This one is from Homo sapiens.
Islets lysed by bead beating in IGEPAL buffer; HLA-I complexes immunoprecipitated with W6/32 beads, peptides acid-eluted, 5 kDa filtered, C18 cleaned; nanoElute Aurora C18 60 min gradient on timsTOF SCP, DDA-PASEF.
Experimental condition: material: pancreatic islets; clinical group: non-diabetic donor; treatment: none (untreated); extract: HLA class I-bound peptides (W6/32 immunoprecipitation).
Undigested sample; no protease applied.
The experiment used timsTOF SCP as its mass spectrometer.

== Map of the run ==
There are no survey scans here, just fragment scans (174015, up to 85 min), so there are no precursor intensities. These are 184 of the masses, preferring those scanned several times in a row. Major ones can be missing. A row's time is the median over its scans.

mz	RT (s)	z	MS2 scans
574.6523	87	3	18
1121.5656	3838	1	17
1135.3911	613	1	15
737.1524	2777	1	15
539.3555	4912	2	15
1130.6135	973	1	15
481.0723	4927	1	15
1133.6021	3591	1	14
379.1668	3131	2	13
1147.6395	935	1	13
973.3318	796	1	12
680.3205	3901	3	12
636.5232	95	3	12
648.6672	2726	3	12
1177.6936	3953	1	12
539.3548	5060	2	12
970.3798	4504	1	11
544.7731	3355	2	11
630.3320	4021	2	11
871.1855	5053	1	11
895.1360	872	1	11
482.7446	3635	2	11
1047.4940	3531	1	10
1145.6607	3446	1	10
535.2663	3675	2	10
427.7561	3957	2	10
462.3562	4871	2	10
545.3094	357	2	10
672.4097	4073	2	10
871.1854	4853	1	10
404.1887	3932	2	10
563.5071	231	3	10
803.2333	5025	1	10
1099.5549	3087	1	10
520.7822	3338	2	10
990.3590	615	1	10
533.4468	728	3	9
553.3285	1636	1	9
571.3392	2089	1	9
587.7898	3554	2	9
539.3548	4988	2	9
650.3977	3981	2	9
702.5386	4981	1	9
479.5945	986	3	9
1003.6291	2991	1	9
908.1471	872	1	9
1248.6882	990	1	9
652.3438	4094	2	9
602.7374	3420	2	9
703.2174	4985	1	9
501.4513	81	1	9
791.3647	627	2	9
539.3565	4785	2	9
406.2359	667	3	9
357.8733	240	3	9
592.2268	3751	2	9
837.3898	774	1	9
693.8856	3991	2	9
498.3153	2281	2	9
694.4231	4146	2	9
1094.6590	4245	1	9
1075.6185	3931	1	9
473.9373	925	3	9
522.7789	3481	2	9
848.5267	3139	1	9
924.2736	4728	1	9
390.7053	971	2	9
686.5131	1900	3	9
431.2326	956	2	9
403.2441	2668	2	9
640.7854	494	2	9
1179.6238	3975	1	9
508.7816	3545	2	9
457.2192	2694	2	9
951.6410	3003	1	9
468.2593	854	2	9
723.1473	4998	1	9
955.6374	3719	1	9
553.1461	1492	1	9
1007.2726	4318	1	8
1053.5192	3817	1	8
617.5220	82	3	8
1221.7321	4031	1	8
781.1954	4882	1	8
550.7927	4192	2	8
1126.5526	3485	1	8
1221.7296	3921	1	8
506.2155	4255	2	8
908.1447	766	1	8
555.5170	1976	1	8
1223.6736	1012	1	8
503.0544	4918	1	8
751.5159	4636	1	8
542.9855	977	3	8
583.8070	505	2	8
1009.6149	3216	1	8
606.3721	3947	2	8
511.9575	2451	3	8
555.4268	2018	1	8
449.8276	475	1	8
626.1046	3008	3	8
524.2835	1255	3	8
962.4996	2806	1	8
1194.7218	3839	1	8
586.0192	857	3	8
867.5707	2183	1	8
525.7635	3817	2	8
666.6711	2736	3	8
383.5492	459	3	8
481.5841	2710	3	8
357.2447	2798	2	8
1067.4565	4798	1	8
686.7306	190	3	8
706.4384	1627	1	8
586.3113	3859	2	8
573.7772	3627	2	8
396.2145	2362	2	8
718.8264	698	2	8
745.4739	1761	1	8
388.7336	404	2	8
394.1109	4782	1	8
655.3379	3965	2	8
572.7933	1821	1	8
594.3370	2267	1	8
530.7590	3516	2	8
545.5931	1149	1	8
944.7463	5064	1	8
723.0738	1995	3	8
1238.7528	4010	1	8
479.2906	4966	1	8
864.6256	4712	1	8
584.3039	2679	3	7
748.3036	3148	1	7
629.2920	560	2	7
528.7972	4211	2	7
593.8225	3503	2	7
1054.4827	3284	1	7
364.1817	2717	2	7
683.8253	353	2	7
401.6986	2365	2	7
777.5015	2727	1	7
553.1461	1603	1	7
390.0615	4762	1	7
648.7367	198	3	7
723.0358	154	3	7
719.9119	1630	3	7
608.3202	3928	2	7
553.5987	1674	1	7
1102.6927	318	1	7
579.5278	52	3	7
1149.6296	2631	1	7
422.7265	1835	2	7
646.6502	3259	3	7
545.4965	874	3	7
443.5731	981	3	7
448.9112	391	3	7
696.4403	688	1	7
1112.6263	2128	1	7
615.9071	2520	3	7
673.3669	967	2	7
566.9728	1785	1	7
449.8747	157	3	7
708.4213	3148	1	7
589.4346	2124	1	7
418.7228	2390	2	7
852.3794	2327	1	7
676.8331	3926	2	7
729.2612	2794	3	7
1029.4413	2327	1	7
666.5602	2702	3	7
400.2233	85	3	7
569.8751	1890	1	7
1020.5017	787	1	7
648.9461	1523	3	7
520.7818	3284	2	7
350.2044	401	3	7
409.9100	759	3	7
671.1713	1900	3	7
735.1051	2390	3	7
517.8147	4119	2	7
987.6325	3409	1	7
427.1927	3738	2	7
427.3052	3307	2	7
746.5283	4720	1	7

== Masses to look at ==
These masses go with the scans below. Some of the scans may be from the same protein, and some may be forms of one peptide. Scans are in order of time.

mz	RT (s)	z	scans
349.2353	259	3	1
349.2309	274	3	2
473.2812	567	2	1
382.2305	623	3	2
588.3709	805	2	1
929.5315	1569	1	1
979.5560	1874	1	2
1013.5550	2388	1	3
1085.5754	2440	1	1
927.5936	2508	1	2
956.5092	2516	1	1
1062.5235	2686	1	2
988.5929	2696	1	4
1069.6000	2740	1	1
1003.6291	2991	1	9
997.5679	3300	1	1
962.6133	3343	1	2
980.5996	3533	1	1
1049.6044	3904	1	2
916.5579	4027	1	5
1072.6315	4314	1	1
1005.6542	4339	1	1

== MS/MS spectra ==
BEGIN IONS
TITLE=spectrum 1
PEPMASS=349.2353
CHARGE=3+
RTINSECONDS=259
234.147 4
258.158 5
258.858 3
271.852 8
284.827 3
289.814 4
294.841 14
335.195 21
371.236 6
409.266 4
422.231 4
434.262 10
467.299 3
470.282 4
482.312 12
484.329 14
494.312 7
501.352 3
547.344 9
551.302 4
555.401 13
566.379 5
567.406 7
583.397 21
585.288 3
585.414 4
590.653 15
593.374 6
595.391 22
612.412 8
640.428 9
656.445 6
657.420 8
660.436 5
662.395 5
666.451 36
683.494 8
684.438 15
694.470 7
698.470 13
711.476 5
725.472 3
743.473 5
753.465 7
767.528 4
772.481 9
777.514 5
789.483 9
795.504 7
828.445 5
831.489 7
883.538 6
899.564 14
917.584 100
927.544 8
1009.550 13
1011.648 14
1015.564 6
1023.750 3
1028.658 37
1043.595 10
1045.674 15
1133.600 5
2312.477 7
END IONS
Interpretation: KTRILVTSK
Confidence: very high
Protein: Cystic fibrosis transmembrane conductance regulator (CFTR, P13569)
Peaks accounted for: y8 (917.58), b5-17 (595.39), y3 (335.20), parent (1045.67), b8 (899.56), TRIL internal (484.33), b4-17 (482.31), y4 (434.26), y5 (547.34), b5 (612.41), a6 (683.49), b7-17 (795.50), b6-17 (694.47), TRI internal (371.24), b6 (711.48), y6 (660.44), y2 (234.15)

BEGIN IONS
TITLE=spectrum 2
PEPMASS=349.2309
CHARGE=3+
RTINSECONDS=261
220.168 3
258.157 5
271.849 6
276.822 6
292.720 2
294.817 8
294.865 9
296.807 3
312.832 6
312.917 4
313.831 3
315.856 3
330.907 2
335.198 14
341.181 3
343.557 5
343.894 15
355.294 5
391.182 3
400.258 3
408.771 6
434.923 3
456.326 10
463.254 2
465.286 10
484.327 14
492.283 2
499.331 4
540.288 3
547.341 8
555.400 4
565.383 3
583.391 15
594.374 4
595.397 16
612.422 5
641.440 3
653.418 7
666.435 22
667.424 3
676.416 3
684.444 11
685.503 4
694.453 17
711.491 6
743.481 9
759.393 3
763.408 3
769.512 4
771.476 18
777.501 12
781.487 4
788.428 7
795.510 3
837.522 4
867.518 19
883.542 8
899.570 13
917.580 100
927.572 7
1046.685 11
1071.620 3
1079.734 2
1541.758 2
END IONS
The same precursor as scan 1 and at about the same time. Recurring here: that scan's b5, b6, b8, y3, y5 and y8.
Interpretation: KTRILVTSK
Confidence: very high
Protein: Cystic fibrosis transmembrane conductance regulator (CFTR, P13569)
Peaks accounted for: y8 (917.58), b5-17 (595.40), TRIL internal (484.33), y3 (335.20), b8 (899.57), y5 (547.34), b6 (711.49), y7^2 (408.77), parent-17^3 (343.56), b5 (612.42), b4 (499.33), b7-17 (795.51), y7-17^2 (400.26)

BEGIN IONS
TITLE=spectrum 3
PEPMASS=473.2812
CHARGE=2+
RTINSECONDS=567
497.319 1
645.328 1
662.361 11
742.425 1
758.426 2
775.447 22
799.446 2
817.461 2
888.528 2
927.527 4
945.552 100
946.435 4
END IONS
Interpretation: GLLGRTGSGK
Confidence: very high
Protein: Cystic fibrosis transmembrane conductance regulator (CFTR, P13569)
Peaks accounted for: parent (945.55), y8 (775.45), y7 (662.36), y9 (888.53), y8-17 (758.43), b9 (799.45), b8 (742.43), y7-17 (645.33), b5 (497.32)

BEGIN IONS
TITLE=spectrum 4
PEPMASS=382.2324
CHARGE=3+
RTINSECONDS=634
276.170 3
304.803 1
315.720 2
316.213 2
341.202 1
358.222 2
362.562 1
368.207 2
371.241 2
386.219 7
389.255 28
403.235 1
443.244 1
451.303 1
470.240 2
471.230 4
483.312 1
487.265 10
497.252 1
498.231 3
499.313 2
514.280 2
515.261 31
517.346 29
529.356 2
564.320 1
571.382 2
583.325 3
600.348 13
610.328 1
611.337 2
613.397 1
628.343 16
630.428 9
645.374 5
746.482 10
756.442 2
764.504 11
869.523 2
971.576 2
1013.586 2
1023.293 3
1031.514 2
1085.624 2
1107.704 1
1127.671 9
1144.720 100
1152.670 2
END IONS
Interpretation: RQTELKLTR
Confidence: very high
Protein: Cystic fibrosis transmembrane conductance regulator (CFTR, P13569)
Peaks accounted for: b4 (515.26), y4 (517.35), y3 (389.26), b5 (628.34), a5 (600.35), a4 (487.27), y5 (630.43), b3 (386.22), y2 (276.17), b4-17 (498.23), a3 (358.22), b7 (869.52), b6 (756.44), y8-17 (971.58), y5^2 (315.72), b3-18 (368.21), y3-18 (371.24), b5-18 (610.33), y5-17 (613.40), b4-18 (497.25)

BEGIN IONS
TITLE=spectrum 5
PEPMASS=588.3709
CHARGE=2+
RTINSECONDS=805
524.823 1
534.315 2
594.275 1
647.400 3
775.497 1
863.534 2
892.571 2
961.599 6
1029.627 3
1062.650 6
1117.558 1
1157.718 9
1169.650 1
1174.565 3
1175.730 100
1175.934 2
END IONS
Interpretation: ITVSKILHHK
Confidence: very high
Protein: Cystic fibrosis transmembrane conductance regulator (CFTR, P13569)
Peaks accounted for: parent (1175.73), y8 (961.60), y9 (1062.65), y5 (647.40), b9 (1029.63), y4 (534.32), b8 (892.57), y6 (775.50)

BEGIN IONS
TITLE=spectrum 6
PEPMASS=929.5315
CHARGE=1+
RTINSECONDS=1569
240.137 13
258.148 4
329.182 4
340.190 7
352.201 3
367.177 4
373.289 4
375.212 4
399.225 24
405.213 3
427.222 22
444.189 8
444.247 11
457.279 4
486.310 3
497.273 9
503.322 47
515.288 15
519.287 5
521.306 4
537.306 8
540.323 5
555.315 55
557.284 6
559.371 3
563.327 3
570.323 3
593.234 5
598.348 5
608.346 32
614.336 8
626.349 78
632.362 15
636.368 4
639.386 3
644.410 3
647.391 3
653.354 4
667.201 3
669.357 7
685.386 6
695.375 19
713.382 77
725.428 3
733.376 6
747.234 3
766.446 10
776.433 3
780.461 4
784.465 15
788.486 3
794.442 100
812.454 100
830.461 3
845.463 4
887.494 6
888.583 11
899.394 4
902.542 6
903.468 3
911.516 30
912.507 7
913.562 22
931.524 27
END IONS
Interpretation: SPLEKASVV
Confidence: very high
Protein: Cystic fibrosis transmembrane conductance regulator (CFTR, P13569)
Peaks accounted for: b8 (812.45), b8-18 (794.44), b6 (626.35), b7 (713.38), b5 (555.32), y5 (503.32), b6-18 (608.35), parent-18 (911.52), a4 (399.23), b4 (427.22), b7-18 (695.38), y6 (632.36), a8 (784.47), EK-18 internal (240.14), b5-18 (537.31), parent-17 (912.51), PLE internal (340.19), a7 (685.39), a6 (598.35), EKA internal (329.18), EK internal (258.15)

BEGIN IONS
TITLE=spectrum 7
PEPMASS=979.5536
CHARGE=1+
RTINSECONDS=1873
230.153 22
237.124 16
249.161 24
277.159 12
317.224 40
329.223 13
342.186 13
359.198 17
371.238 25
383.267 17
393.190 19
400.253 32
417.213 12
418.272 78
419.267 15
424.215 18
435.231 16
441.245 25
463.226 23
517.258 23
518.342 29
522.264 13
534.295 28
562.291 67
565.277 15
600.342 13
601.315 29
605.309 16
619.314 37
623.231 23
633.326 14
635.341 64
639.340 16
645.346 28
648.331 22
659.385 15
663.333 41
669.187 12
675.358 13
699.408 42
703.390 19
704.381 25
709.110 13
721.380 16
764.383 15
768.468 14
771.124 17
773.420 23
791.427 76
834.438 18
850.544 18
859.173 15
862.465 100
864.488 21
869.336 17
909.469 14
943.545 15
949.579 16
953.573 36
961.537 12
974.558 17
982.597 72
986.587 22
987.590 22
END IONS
Interpretation: YLGEVTKAV
Confidence: very high
Protein: Cystic fibrosis transmembrane conductance regulator (CFTR, P13569)
Peaks accounted for: b8 (862.47), y4 (418.27), b7 (791.43), b5 (562.29), a6 (635.34), b6 (663.33), y3 (317.22), y4-18 (400.25), a5 (534.30), b6-18 (645.35), a2 (249.16), b7-18 (773.42), b4 (463.23), y7 (703.39), a4 (435.23), VTK internal (329.22), b2 (277.16), parent-18 (961.54)

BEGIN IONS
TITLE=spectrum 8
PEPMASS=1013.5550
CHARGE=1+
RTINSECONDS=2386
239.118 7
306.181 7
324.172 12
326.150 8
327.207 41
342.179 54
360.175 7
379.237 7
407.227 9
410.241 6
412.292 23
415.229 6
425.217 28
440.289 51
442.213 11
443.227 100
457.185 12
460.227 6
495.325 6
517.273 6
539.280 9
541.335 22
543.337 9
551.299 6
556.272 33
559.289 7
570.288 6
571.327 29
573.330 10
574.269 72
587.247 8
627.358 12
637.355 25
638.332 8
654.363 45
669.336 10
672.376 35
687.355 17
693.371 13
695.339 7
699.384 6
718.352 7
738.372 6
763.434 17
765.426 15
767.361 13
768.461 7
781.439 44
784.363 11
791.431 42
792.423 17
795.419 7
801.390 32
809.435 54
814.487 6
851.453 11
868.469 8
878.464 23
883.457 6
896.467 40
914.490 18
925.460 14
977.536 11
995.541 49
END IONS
Interpretation: VLNLMTHSV
Confidence: very high
Protein: Cystic fibrosis transmembrane conductance regulator (CFTR, P13569)
Peaks accounted for: y4 (443.23), y5 (574.27), y3 (342.18), b7 (809.44), b4 (440.29), parent-18 (995.54), b6-18 (654.36), a7 (781.44), b7-18 (791.43), b3 (327.21), b8 (896.47), b6 (672.38), y7 (801.39), b5 (571.33), y4-18 (425.22), b8-18 (878.46), a4 (412.29), y8 (914.49), y6 (687.36), b7-17 (792.42), y3-18 (324.17), MTHS internal (457.19), y7-17 (784.36), y6-18 (669.34), a5 (543.34), THS internal (326.15), a8 (868.47), TH internal (239.12), NLMT internal (460.23)

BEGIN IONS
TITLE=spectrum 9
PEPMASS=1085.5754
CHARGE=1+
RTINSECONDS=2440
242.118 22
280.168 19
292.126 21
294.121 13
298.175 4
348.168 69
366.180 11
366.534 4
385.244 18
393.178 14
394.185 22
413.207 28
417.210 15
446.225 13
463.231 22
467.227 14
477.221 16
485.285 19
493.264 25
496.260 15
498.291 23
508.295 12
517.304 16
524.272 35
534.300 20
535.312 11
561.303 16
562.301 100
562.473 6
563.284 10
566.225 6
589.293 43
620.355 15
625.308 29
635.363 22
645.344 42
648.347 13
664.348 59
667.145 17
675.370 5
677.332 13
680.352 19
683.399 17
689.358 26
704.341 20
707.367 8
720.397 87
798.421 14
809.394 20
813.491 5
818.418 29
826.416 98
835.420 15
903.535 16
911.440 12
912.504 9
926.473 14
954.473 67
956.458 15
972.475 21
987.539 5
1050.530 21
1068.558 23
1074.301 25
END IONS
Interpretation: HLDPVTYQI
Confidence: very high
Protein: Cystic fibrosis transmembrane conductance regulator (CFTR, P13569)
Peaks accounted for: b5 (562.30), b7 (826.42), y6 (720.40), b8 (954.47), PVTYQ internal (589.29), b6-18 (645.34), y4 (524.27), DPVT internal (413.21), parent-17 (1068.56), b4 (463.23), a5 (534.30), PVT-18 internal (280.17), y7 (835.42), TYQ internal (393.18), a7 (798.42), a8 (926.47), b3 (366.18), a5 iso1 (535.31), PVT internal (298.18)

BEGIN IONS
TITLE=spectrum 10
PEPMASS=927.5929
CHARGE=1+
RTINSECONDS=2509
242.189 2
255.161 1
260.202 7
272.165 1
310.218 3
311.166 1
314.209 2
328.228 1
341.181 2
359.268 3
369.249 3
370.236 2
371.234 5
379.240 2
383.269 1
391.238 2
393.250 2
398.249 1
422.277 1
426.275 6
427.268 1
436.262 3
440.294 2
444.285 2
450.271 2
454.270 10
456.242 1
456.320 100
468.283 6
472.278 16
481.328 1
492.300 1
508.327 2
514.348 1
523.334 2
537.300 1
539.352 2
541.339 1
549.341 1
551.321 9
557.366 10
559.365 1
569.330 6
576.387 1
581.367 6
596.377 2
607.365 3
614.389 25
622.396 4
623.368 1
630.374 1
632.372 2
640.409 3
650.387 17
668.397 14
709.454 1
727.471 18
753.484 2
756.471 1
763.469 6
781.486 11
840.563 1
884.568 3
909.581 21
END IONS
Interpretation: SLLGTPVLK
Confidence: very high
Protein: Cystic fibrosis transmembrane conductance regulator (CFTR, P13569)
Peaks accounted for: y4 (456.32), y6 (614.39), parent-18 (909.58), y7 (727.47), b7-18 (650.39), b5 (472.28), b7 (668.40), b8 (781.49), y5 (557.37), b5-18 (454.27), b6-18 (551.32), y2 (260.20), b6 (569.33), b8-18 (763.47), b4 (371.23), PVL internal (310.22), a7 (640.41), y3 (359.27), y5-18 (539.35), y2-18 (242.19), a8 (753.48), a5 (444.29), b3 (314.21), y6-18 (596.38), y7-18 (709.45), LGT internal (272.17), a6 (541.34), y8 (840.56)

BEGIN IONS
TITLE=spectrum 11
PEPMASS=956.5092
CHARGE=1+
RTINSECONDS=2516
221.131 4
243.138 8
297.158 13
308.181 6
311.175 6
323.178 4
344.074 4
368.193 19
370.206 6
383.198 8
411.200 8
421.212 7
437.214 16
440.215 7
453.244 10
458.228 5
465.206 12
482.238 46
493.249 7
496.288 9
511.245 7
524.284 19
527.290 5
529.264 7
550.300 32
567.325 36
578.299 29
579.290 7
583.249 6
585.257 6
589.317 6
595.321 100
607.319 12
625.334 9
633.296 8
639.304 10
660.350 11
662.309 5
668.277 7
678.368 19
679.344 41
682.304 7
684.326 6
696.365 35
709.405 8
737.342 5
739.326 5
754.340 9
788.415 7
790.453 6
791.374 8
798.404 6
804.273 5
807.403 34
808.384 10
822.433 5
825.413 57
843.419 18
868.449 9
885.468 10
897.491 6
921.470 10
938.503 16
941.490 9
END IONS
Interpretation: APQANLTEL
Confidence: very high
Protein: Cystic fibrosis transmembrane conductance regulator (CFTR, P13569)
Peaks accounted for: b6 (595.32), b8 (825.41), b5 (482.24), b7-17 (679.34), a6 (567.33), b7 (696.37), b8-18 (807.40), b6-17 (578.30), PQANL internal (524.28), b4 (368.19), b7-18 (678.37), parent-18 (938.50), b3 (297.16), b5-17 (465.21), y6 (660.35), y8 (885.47), b8-17 (808.38), PQANLT internal (625.33), y8-17 (868.45), PQAN internal (411.20), y2-18 (243.14), y7 (788.42), y5 (589.32), NLTE internal (458.23)

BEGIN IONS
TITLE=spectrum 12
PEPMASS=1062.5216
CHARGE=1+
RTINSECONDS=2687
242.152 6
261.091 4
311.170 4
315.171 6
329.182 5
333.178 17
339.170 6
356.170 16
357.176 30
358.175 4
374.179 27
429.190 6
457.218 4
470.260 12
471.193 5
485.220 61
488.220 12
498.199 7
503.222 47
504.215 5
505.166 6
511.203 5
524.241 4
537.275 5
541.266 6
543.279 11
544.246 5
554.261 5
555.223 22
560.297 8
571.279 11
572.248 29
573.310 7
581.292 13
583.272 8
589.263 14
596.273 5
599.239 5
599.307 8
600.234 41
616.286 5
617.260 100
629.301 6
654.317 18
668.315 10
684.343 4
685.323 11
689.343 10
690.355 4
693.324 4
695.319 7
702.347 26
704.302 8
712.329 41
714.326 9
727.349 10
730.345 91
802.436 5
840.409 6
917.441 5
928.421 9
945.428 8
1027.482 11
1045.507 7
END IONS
Interpretation: EMIENIQSV
Confidence: very high
Protein: Cystic fibrosis transmembrane conductance regulator (CFTR, P13569)
Peaks accounted for: b5 (617.26), b6 (730.35), b4-18 (485.22), b4 (503.22), b5-17 (600.23), b6-18 (712.33), IEN internal (357.18), b3 (374.18), a6 (702.35), y3 (333.18), a5 (589.26), IENI internal (470.26), MIEN internal (488.22), y5-17 (543.28), y6 (689.34), b8-17 (928.42), b8 (945.43), y5 (560.30), parent-17 (1045.51), IQ internal (242.15), IEN-18 internal (339.17), b7-18 (840.41), y3-18 (315.17), b5-18 (599.24), y7 (802.44), IQS internal (329.18), a8 (917.44), IQS-18 internal (311.17), b2 (261.09), IEN internal iso1 (358.18), y6 iso1 (690.36)

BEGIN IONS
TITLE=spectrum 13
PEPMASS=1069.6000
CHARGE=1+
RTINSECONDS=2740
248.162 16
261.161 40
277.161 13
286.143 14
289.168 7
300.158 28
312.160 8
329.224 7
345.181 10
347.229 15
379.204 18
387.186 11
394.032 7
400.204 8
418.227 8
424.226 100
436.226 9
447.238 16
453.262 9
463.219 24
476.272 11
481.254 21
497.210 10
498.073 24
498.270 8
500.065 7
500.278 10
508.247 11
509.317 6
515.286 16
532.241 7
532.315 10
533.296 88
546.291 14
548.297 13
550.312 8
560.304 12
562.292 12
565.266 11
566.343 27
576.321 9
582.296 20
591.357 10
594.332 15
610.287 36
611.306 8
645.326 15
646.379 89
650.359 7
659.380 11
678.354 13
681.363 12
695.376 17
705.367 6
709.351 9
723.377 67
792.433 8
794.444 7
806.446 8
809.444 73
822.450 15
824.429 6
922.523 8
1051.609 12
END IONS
Interpretation: FLYLGEVTK
Confidence: very high
Protein: Cystic fibrosis transmembrane conductance regulator (CFTR, P13569)
Peaks accounted for: b3 (424.23), y6 (646.38), y5 (533.30), y7 (809.44), b6 (723.38), b2 (261.16), LGE internal (300.16), a5 (566.34), YLGE internal (463.22), a6 (695.38), y5-18 (515.29), y2 (248.16), y3 (347.23), b5 (594.33), b7 (822.45), GEV internal (286.14), LY internal (277.16), GEVT internal (387.19), y4 (476.27), b5-18 (576.32), y8 (922.52), a7 (794.44), y3-18 (329.22), b6-18 (705.37)

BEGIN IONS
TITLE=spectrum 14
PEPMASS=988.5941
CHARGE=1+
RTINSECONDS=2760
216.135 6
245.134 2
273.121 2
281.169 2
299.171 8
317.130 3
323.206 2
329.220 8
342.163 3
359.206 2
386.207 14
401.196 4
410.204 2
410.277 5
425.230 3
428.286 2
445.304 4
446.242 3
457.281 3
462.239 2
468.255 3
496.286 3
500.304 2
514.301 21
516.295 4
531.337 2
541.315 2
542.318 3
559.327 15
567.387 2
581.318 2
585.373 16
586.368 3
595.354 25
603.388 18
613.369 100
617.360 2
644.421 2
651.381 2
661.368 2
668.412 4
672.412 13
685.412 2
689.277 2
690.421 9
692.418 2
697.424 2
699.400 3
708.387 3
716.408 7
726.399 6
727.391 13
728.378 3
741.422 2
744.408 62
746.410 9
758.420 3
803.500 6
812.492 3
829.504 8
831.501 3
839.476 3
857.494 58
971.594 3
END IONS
Interpretation: GQLSKVMII
Confidence: very high
Protein: Cystic fibrosis transmembrane conductance regulator (CFTR, P13569)
Peaks accounted for: b6 (613.37), b7 (744.41), b8 (857.49), b6-18 (595.35), b5 (514.30), y5 (603.39), a6 (585.37), b4 (386.21), y6-18 (672.41), b7-17 (727.39), y6 (690.42), a8 (829.50), b3 (299.17), LSK internal (329.22), a7 (716.41), y7 (803.50), b7-18 (726.40), SK internal (216.14), SKVM internal (446.24), b8-18 (839.48), b5-18 (496.29), y4-18 (457.28), y5-17 (586.37), LSKV internal (428.29), KVM internal (359.21), MI internal (245.13)

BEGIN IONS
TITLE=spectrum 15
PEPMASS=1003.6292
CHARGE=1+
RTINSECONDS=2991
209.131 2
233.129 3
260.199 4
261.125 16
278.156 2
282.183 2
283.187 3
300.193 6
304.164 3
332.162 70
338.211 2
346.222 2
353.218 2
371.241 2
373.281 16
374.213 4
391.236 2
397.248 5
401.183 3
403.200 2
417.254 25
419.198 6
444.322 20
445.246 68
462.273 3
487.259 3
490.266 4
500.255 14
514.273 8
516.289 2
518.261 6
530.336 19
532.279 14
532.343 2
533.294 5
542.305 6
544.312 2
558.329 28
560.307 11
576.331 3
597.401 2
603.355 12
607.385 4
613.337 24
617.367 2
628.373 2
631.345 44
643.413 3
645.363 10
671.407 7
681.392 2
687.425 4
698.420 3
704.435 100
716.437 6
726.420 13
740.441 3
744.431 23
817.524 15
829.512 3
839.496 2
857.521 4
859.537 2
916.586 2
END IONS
Interpretation: SVLPYALIK
Confidence: very high
Protein: Cystic fibrosis transmembrane conductance regulator (CFTR, P13569)
Peaks accounted for: y6 (704.44), PYA internal (332.16), LPYA internal (445.25), b6 (631.35), PYALI internal (558.33), b6-18 (613.34), b7 (744.43), y4 (444.32), y3 (373.28), PY internal (261.13), y7 (817.52), b7-18 (726.42), a6 (603.36), b5 (560.31), b3 (300.19), b5-18 (542.31), a7 (716.44), b4 (397.25), y6-17 (687.43), LPY internal (374.21), b8 (857.52), y2 (260.20), y5 (607.39), a8 (829.51), PY-28 internal (233.13), b8-18 (839.50), y8 (916.59)

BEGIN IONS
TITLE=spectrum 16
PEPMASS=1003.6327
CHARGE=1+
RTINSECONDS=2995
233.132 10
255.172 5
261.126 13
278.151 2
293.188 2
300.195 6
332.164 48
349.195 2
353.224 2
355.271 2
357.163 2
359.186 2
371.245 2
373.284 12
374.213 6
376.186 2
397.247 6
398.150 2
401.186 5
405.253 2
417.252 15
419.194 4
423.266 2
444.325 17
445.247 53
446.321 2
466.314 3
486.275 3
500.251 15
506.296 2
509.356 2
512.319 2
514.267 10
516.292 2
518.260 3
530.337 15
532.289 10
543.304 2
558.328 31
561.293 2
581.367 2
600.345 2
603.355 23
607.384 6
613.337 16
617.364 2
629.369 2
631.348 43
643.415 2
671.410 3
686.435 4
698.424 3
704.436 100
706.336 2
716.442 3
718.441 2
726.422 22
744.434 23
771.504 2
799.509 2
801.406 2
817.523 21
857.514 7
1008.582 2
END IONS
The same precursor as scan 15 and at about the same time. The peaks in common include that scan's b6, b7, b8, y3, y4, y5, y6 and y7.
Interpretation: SVLPYALIK
Confidence: very high
Protein: Cystic fibrosis transmembrane conductance regulator (CFTR, P13569)
Peaks accounted for: y6 (704.44), LPYA internal (445.25), PYA internal (332.16), b6 (631.35), PYALI internal (558.33), b7 (744.43), a6 (603.36), b7-18 (726.42), y7 (817.52), y4 (444.33), b6-18 (613.34), PY internal (261.13), y3 (373.28), PY-28 internal (233.13), b8 (857.51), b4 (397.25), LPY internal (374.21), b3 (300.20), y5 (607.38), a7 (716.44), y3-18 (355.27)

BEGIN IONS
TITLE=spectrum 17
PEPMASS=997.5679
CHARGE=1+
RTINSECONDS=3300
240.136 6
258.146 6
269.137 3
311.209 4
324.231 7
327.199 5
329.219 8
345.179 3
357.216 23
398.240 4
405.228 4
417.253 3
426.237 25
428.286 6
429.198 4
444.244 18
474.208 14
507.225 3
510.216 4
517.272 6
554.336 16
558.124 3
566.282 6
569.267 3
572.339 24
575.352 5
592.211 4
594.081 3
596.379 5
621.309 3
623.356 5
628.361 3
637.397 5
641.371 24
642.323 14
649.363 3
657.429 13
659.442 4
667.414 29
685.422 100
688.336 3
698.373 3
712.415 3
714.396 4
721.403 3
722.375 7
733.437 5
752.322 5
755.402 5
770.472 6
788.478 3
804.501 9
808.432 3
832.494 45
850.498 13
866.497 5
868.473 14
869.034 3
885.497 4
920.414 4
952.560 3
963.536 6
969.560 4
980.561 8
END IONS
Interpretation: ASVVSKLFF
Confidence: very high
Protein: Cystic fibrosis transmembrane conductance regulator (CFTR, P13569)
Peaks accounted for: b7 (685.42), b8 (832.49), b7-18 (667.41), y3 (426.24), b6 (572.34), y5 (641.37), b4 (357.22), b5 (444.24), y4 (554.34), a7 (657.43), a8 (804.50), a4 (329.22), parent-17 (980.56), VSKL internal (428.29), b3 (258.15), y5-18 (623.36)

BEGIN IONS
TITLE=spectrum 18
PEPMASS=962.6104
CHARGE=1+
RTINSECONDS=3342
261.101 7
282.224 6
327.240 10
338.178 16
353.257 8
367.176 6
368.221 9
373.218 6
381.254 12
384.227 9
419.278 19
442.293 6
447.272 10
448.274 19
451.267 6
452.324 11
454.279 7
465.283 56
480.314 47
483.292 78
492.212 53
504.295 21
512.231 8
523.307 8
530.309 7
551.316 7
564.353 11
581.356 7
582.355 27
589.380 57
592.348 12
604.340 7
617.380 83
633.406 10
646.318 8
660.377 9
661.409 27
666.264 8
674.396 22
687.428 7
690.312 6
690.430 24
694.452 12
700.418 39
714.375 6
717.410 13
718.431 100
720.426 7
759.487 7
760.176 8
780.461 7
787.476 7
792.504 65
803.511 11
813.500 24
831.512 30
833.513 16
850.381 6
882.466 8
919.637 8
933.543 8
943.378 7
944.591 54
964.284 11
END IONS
Interpretation: GLPLVHTLI
Confidence: very high
Protein: Cystic fibrosis transmembrane conductance regulator (CFTR, P13569)
Peaks accounted for: b7 (718.43), b6 (617.38), y4 (483.29), y7 (792.50), a6 (589.38), y4-18 (465.28), parent-18 (944.59), b5 (480.31), b7-18 (700.42), b8 (831.51), y5 (582.36), PLVHTL internal (661.41), a7 (690.43), b8-18 (813.50), VHT internal (338.18), b4 (381.25), a5 (452.32), y5-18 (564.35), a8 (803.51), PLVH internal (447.27), a4 (353.26), LVHT internal (451.27)

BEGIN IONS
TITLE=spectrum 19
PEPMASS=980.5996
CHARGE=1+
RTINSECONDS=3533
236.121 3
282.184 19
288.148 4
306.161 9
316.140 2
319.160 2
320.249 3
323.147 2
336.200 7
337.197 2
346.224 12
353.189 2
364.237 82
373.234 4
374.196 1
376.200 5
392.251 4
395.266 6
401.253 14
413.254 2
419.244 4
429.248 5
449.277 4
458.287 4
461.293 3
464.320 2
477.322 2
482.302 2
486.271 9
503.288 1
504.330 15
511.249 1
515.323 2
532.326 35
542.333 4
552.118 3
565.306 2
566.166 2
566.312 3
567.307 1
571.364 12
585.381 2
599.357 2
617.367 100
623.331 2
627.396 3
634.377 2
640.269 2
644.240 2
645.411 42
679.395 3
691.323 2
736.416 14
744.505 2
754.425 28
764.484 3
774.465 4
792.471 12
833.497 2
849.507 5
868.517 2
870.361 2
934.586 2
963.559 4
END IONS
Interpretation: LLHPAIFGL
Confidence: very high
Protein: Cystic fibrosis transmembrane conductance regulator (CFTR, P13569)
Peaks accounted for: y6 (617.37), b3 (364.24), b6 (645.41), b5 (532.33), y7 (754.43), PAI internal (282.18), a5 (504.33), b7 (792.47), HPA internal (306.16), PAIFG internal (486.27), y3 (336.20), PAIF internal (429.25), b8 (849.51), y4 (449.28), LHPA internal (419.24), parent-17 (963.56), b7-18 (774.47), b6-18 (627.40), a7 (764.48), b4 (461.29), y3 iso1 (337.20)

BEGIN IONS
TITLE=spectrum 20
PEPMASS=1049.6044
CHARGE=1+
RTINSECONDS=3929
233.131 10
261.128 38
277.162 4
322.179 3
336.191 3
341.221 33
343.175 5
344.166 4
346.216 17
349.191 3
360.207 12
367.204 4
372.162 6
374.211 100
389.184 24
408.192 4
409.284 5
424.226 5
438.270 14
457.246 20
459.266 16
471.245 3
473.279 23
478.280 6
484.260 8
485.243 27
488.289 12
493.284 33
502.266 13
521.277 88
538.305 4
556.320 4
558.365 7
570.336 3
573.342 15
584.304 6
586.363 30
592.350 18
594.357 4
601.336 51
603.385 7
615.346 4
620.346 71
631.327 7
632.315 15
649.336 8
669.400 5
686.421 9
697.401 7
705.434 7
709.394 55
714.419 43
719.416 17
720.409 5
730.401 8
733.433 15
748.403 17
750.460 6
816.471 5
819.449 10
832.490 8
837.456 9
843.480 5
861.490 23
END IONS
Interpretation: VLQPYIFVA
Confidence: very high
Protein: Cystic fibrosis transmembrane conductance regulator (CFTR, P13569)
Peaks accounted for: PYI internal (374.21), PYIF internal (521.28), PYIFV internal (620.35), y6 (709.39), b5 (601.34), b6 (714.42), b3 (341.22), QPY internal (389.18), b7 (861.49), a5 (573.34), b4 (438.27), LQPY internal (502.27), y7 (837.46), a6 (686.42), b6-17 (697.40), b5-17 (584.30), YIF internal (424.23), b7-18 (843.48), y3 (336.19)

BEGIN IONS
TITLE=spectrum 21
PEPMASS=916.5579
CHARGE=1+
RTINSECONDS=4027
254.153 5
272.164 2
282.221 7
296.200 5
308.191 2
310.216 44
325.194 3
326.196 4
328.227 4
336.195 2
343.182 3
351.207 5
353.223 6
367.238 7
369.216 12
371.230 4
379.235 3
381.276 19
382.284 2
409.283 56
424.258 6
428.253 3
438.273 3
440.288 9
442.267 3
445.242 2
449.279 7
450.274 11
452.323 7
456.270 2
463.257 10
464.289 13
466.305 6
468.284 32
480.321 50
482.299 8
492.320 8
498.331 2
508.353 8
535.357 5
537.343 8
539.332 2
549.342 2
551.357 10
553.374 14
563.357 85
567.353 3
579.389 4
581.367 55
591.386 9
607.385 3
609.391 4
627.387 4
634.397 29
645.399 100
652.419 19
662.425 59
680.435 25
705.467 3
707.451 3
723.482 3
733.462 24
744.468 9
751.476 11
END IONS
Interpretation: ATVPVIVAF
Confidence: very high
Protein: Cystic fibrosis transmembrane conductance regulator (CFTR, P13569)
Peaks accounted for: y6 (645.40), b6-18 (563.36), b7-18 (662.43), VPVI internal (409.28), b6 (581.37), PVIVA internal (480.32), PVI internal (310.22), b5 (468.28), b7 (680.44), b8-18 (733.46), a6 (553.37), b4 (369.22), b8 (751.48), b5-18 (450.27), a5 (440.29), y7 (744.47), y4 (449.28), VPV internal (296.20), b4-18 (351.21), a8 (723.48), y3 (336.20), b3 (272.16)

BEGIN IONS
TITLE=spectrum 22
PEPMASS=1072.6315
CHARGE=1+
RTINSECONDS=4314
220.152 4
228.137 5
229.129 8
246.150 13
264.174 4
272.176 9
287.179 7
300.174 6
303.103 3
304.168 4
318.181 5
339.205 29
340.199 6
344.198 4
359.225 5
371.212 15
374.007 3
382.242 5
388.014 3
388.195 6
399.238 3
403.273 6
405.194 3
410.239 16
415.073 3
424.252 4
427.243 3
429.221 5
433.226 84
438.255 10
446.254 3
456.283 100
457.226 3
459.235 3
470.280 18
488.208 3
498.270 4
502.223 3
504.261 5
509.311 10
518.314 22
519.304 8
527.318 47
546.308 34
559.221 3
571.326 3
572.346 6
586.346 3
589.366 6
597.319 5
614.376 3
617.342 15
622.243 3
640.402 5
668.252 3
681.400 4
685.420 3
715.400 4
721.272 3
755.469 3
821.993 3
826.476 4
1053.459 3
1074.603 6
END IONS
Interpretation: FVWIAPLQV
Confidence: very high
Protein: Cystic fibrosis transmembrane conductance regulator (CFTR, P13569)
Peaks accounted for: y4 (456.28), b3 (433.23), y5 (527.32), b4 (546.31), PLQ internal (339.21), a4 (518.31), VWIA internal (470.28), APLQ internal (410.24), b5 (617.34), WIA internal (371.21), y2 (246.15), WI-28 internal (272.18), WI internal (300.17), y3 (359.23), y2-18 (228.14), y6 (640.40), y7 (826.48), VWI internal (399.24)

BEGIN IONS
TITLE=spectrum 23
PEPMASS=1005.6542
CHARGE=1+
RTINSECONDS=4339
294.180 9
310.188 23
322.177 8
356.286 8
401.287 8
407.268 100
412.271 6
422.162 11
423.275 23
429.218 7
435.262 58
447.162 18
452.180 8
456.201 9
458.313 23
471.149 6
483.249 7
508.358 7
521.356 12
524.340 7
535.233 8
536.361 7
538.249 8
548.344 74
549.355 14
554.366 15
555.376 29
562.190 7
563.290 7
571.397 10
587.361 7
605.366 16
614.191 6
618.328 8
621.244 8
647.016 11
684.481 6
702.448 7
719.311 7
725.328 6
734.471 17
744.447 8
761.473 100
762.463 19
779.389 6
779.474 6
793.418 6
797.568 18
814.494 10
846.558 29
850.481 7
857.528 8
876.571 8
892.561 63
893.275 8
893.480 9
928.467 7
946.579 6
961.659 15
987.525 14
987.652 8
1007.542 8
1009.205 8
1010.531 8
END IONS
Interpretation: (pyro)-QPLLLGRII
Confidence: very high
Protein: Cystic fibrosis transmembrane conductance regulator (CFTR, P13569)
Peaks accounted for: b7 (761.47), a4 (407.27), b5 (548.34), b4 (435.26), y4 (458.31), y7 (797.57), b6 (605.37), y5-17 (554.37), b5 iso1 (549.36), y5 (571.40), a3 (294.18), parent-18 (987.65), b7-17 (744.45), b3 (322.18), y3 (401.29), b8-17 (857.53), b6-18 (587.36), y6 (684.48)

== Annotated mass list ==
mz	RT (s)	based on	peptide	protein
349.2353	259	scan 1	KTRILVTSK	CFTR
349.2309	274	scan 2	KTRILVTSK	CFTR
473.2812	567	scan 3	GLLGRTGSGK	CFTR
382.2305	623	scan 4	RQTELKLTR	CFTR
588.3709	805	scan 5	ITVSKILHHK	CFTR
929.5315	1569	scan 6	SPLEKASVV	CFTR
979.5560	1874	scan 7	YLGEVTKAV	CFTR
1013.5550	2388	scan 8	VLNLMTHSV	CFTR
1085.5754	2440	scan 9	HLDPVTYQI	CFTR
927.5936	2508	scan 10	SLLGTPVLK	CFTR
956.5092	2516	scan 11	APQANLTEL	CFTR
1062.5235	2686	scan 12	EMIENIQSV	CFTR
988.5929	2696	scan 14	GQLSKVMII	CFTR
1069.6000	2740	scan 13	FLYLGEVTK	CFTR
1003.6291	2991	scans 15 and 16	SVLPYALIK	CFTR
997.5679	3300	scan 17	ASVVSKLFF	CFTR
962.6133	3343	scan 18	GLPLVHTLI	CFTR
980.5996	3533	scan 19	LLHPAIFGL	CFTR
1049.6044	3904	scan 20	VLQPYIFVA	CFTR
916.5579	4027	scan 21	ATVPVIVAF	CFTR
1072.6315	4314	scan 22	FVWIAPLQV	CFTR
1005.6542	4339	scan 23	(pyro)-QPLLLGRII	CFTR

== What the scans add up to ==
- Scans 1, 2, 3, 4, 5, 6, 7, 8, 9, 10, 11, 12, 13, 14, 15, 16, 17, 18, 19, 20, 21, 22 and 23: 21 peptides of Cystic fibrosis transmembrane conductance regulator (CFTR, P13569). These scans cover residues 4-17, 87-106, 137-145, 200-208, 264-272, 289-297, 321-329, 434-442, 598-606, 769-777, 797-805, 934-951, 1010-1026, 1185-1193, 1241-1250 and 1375-1383 of its 1480 residues.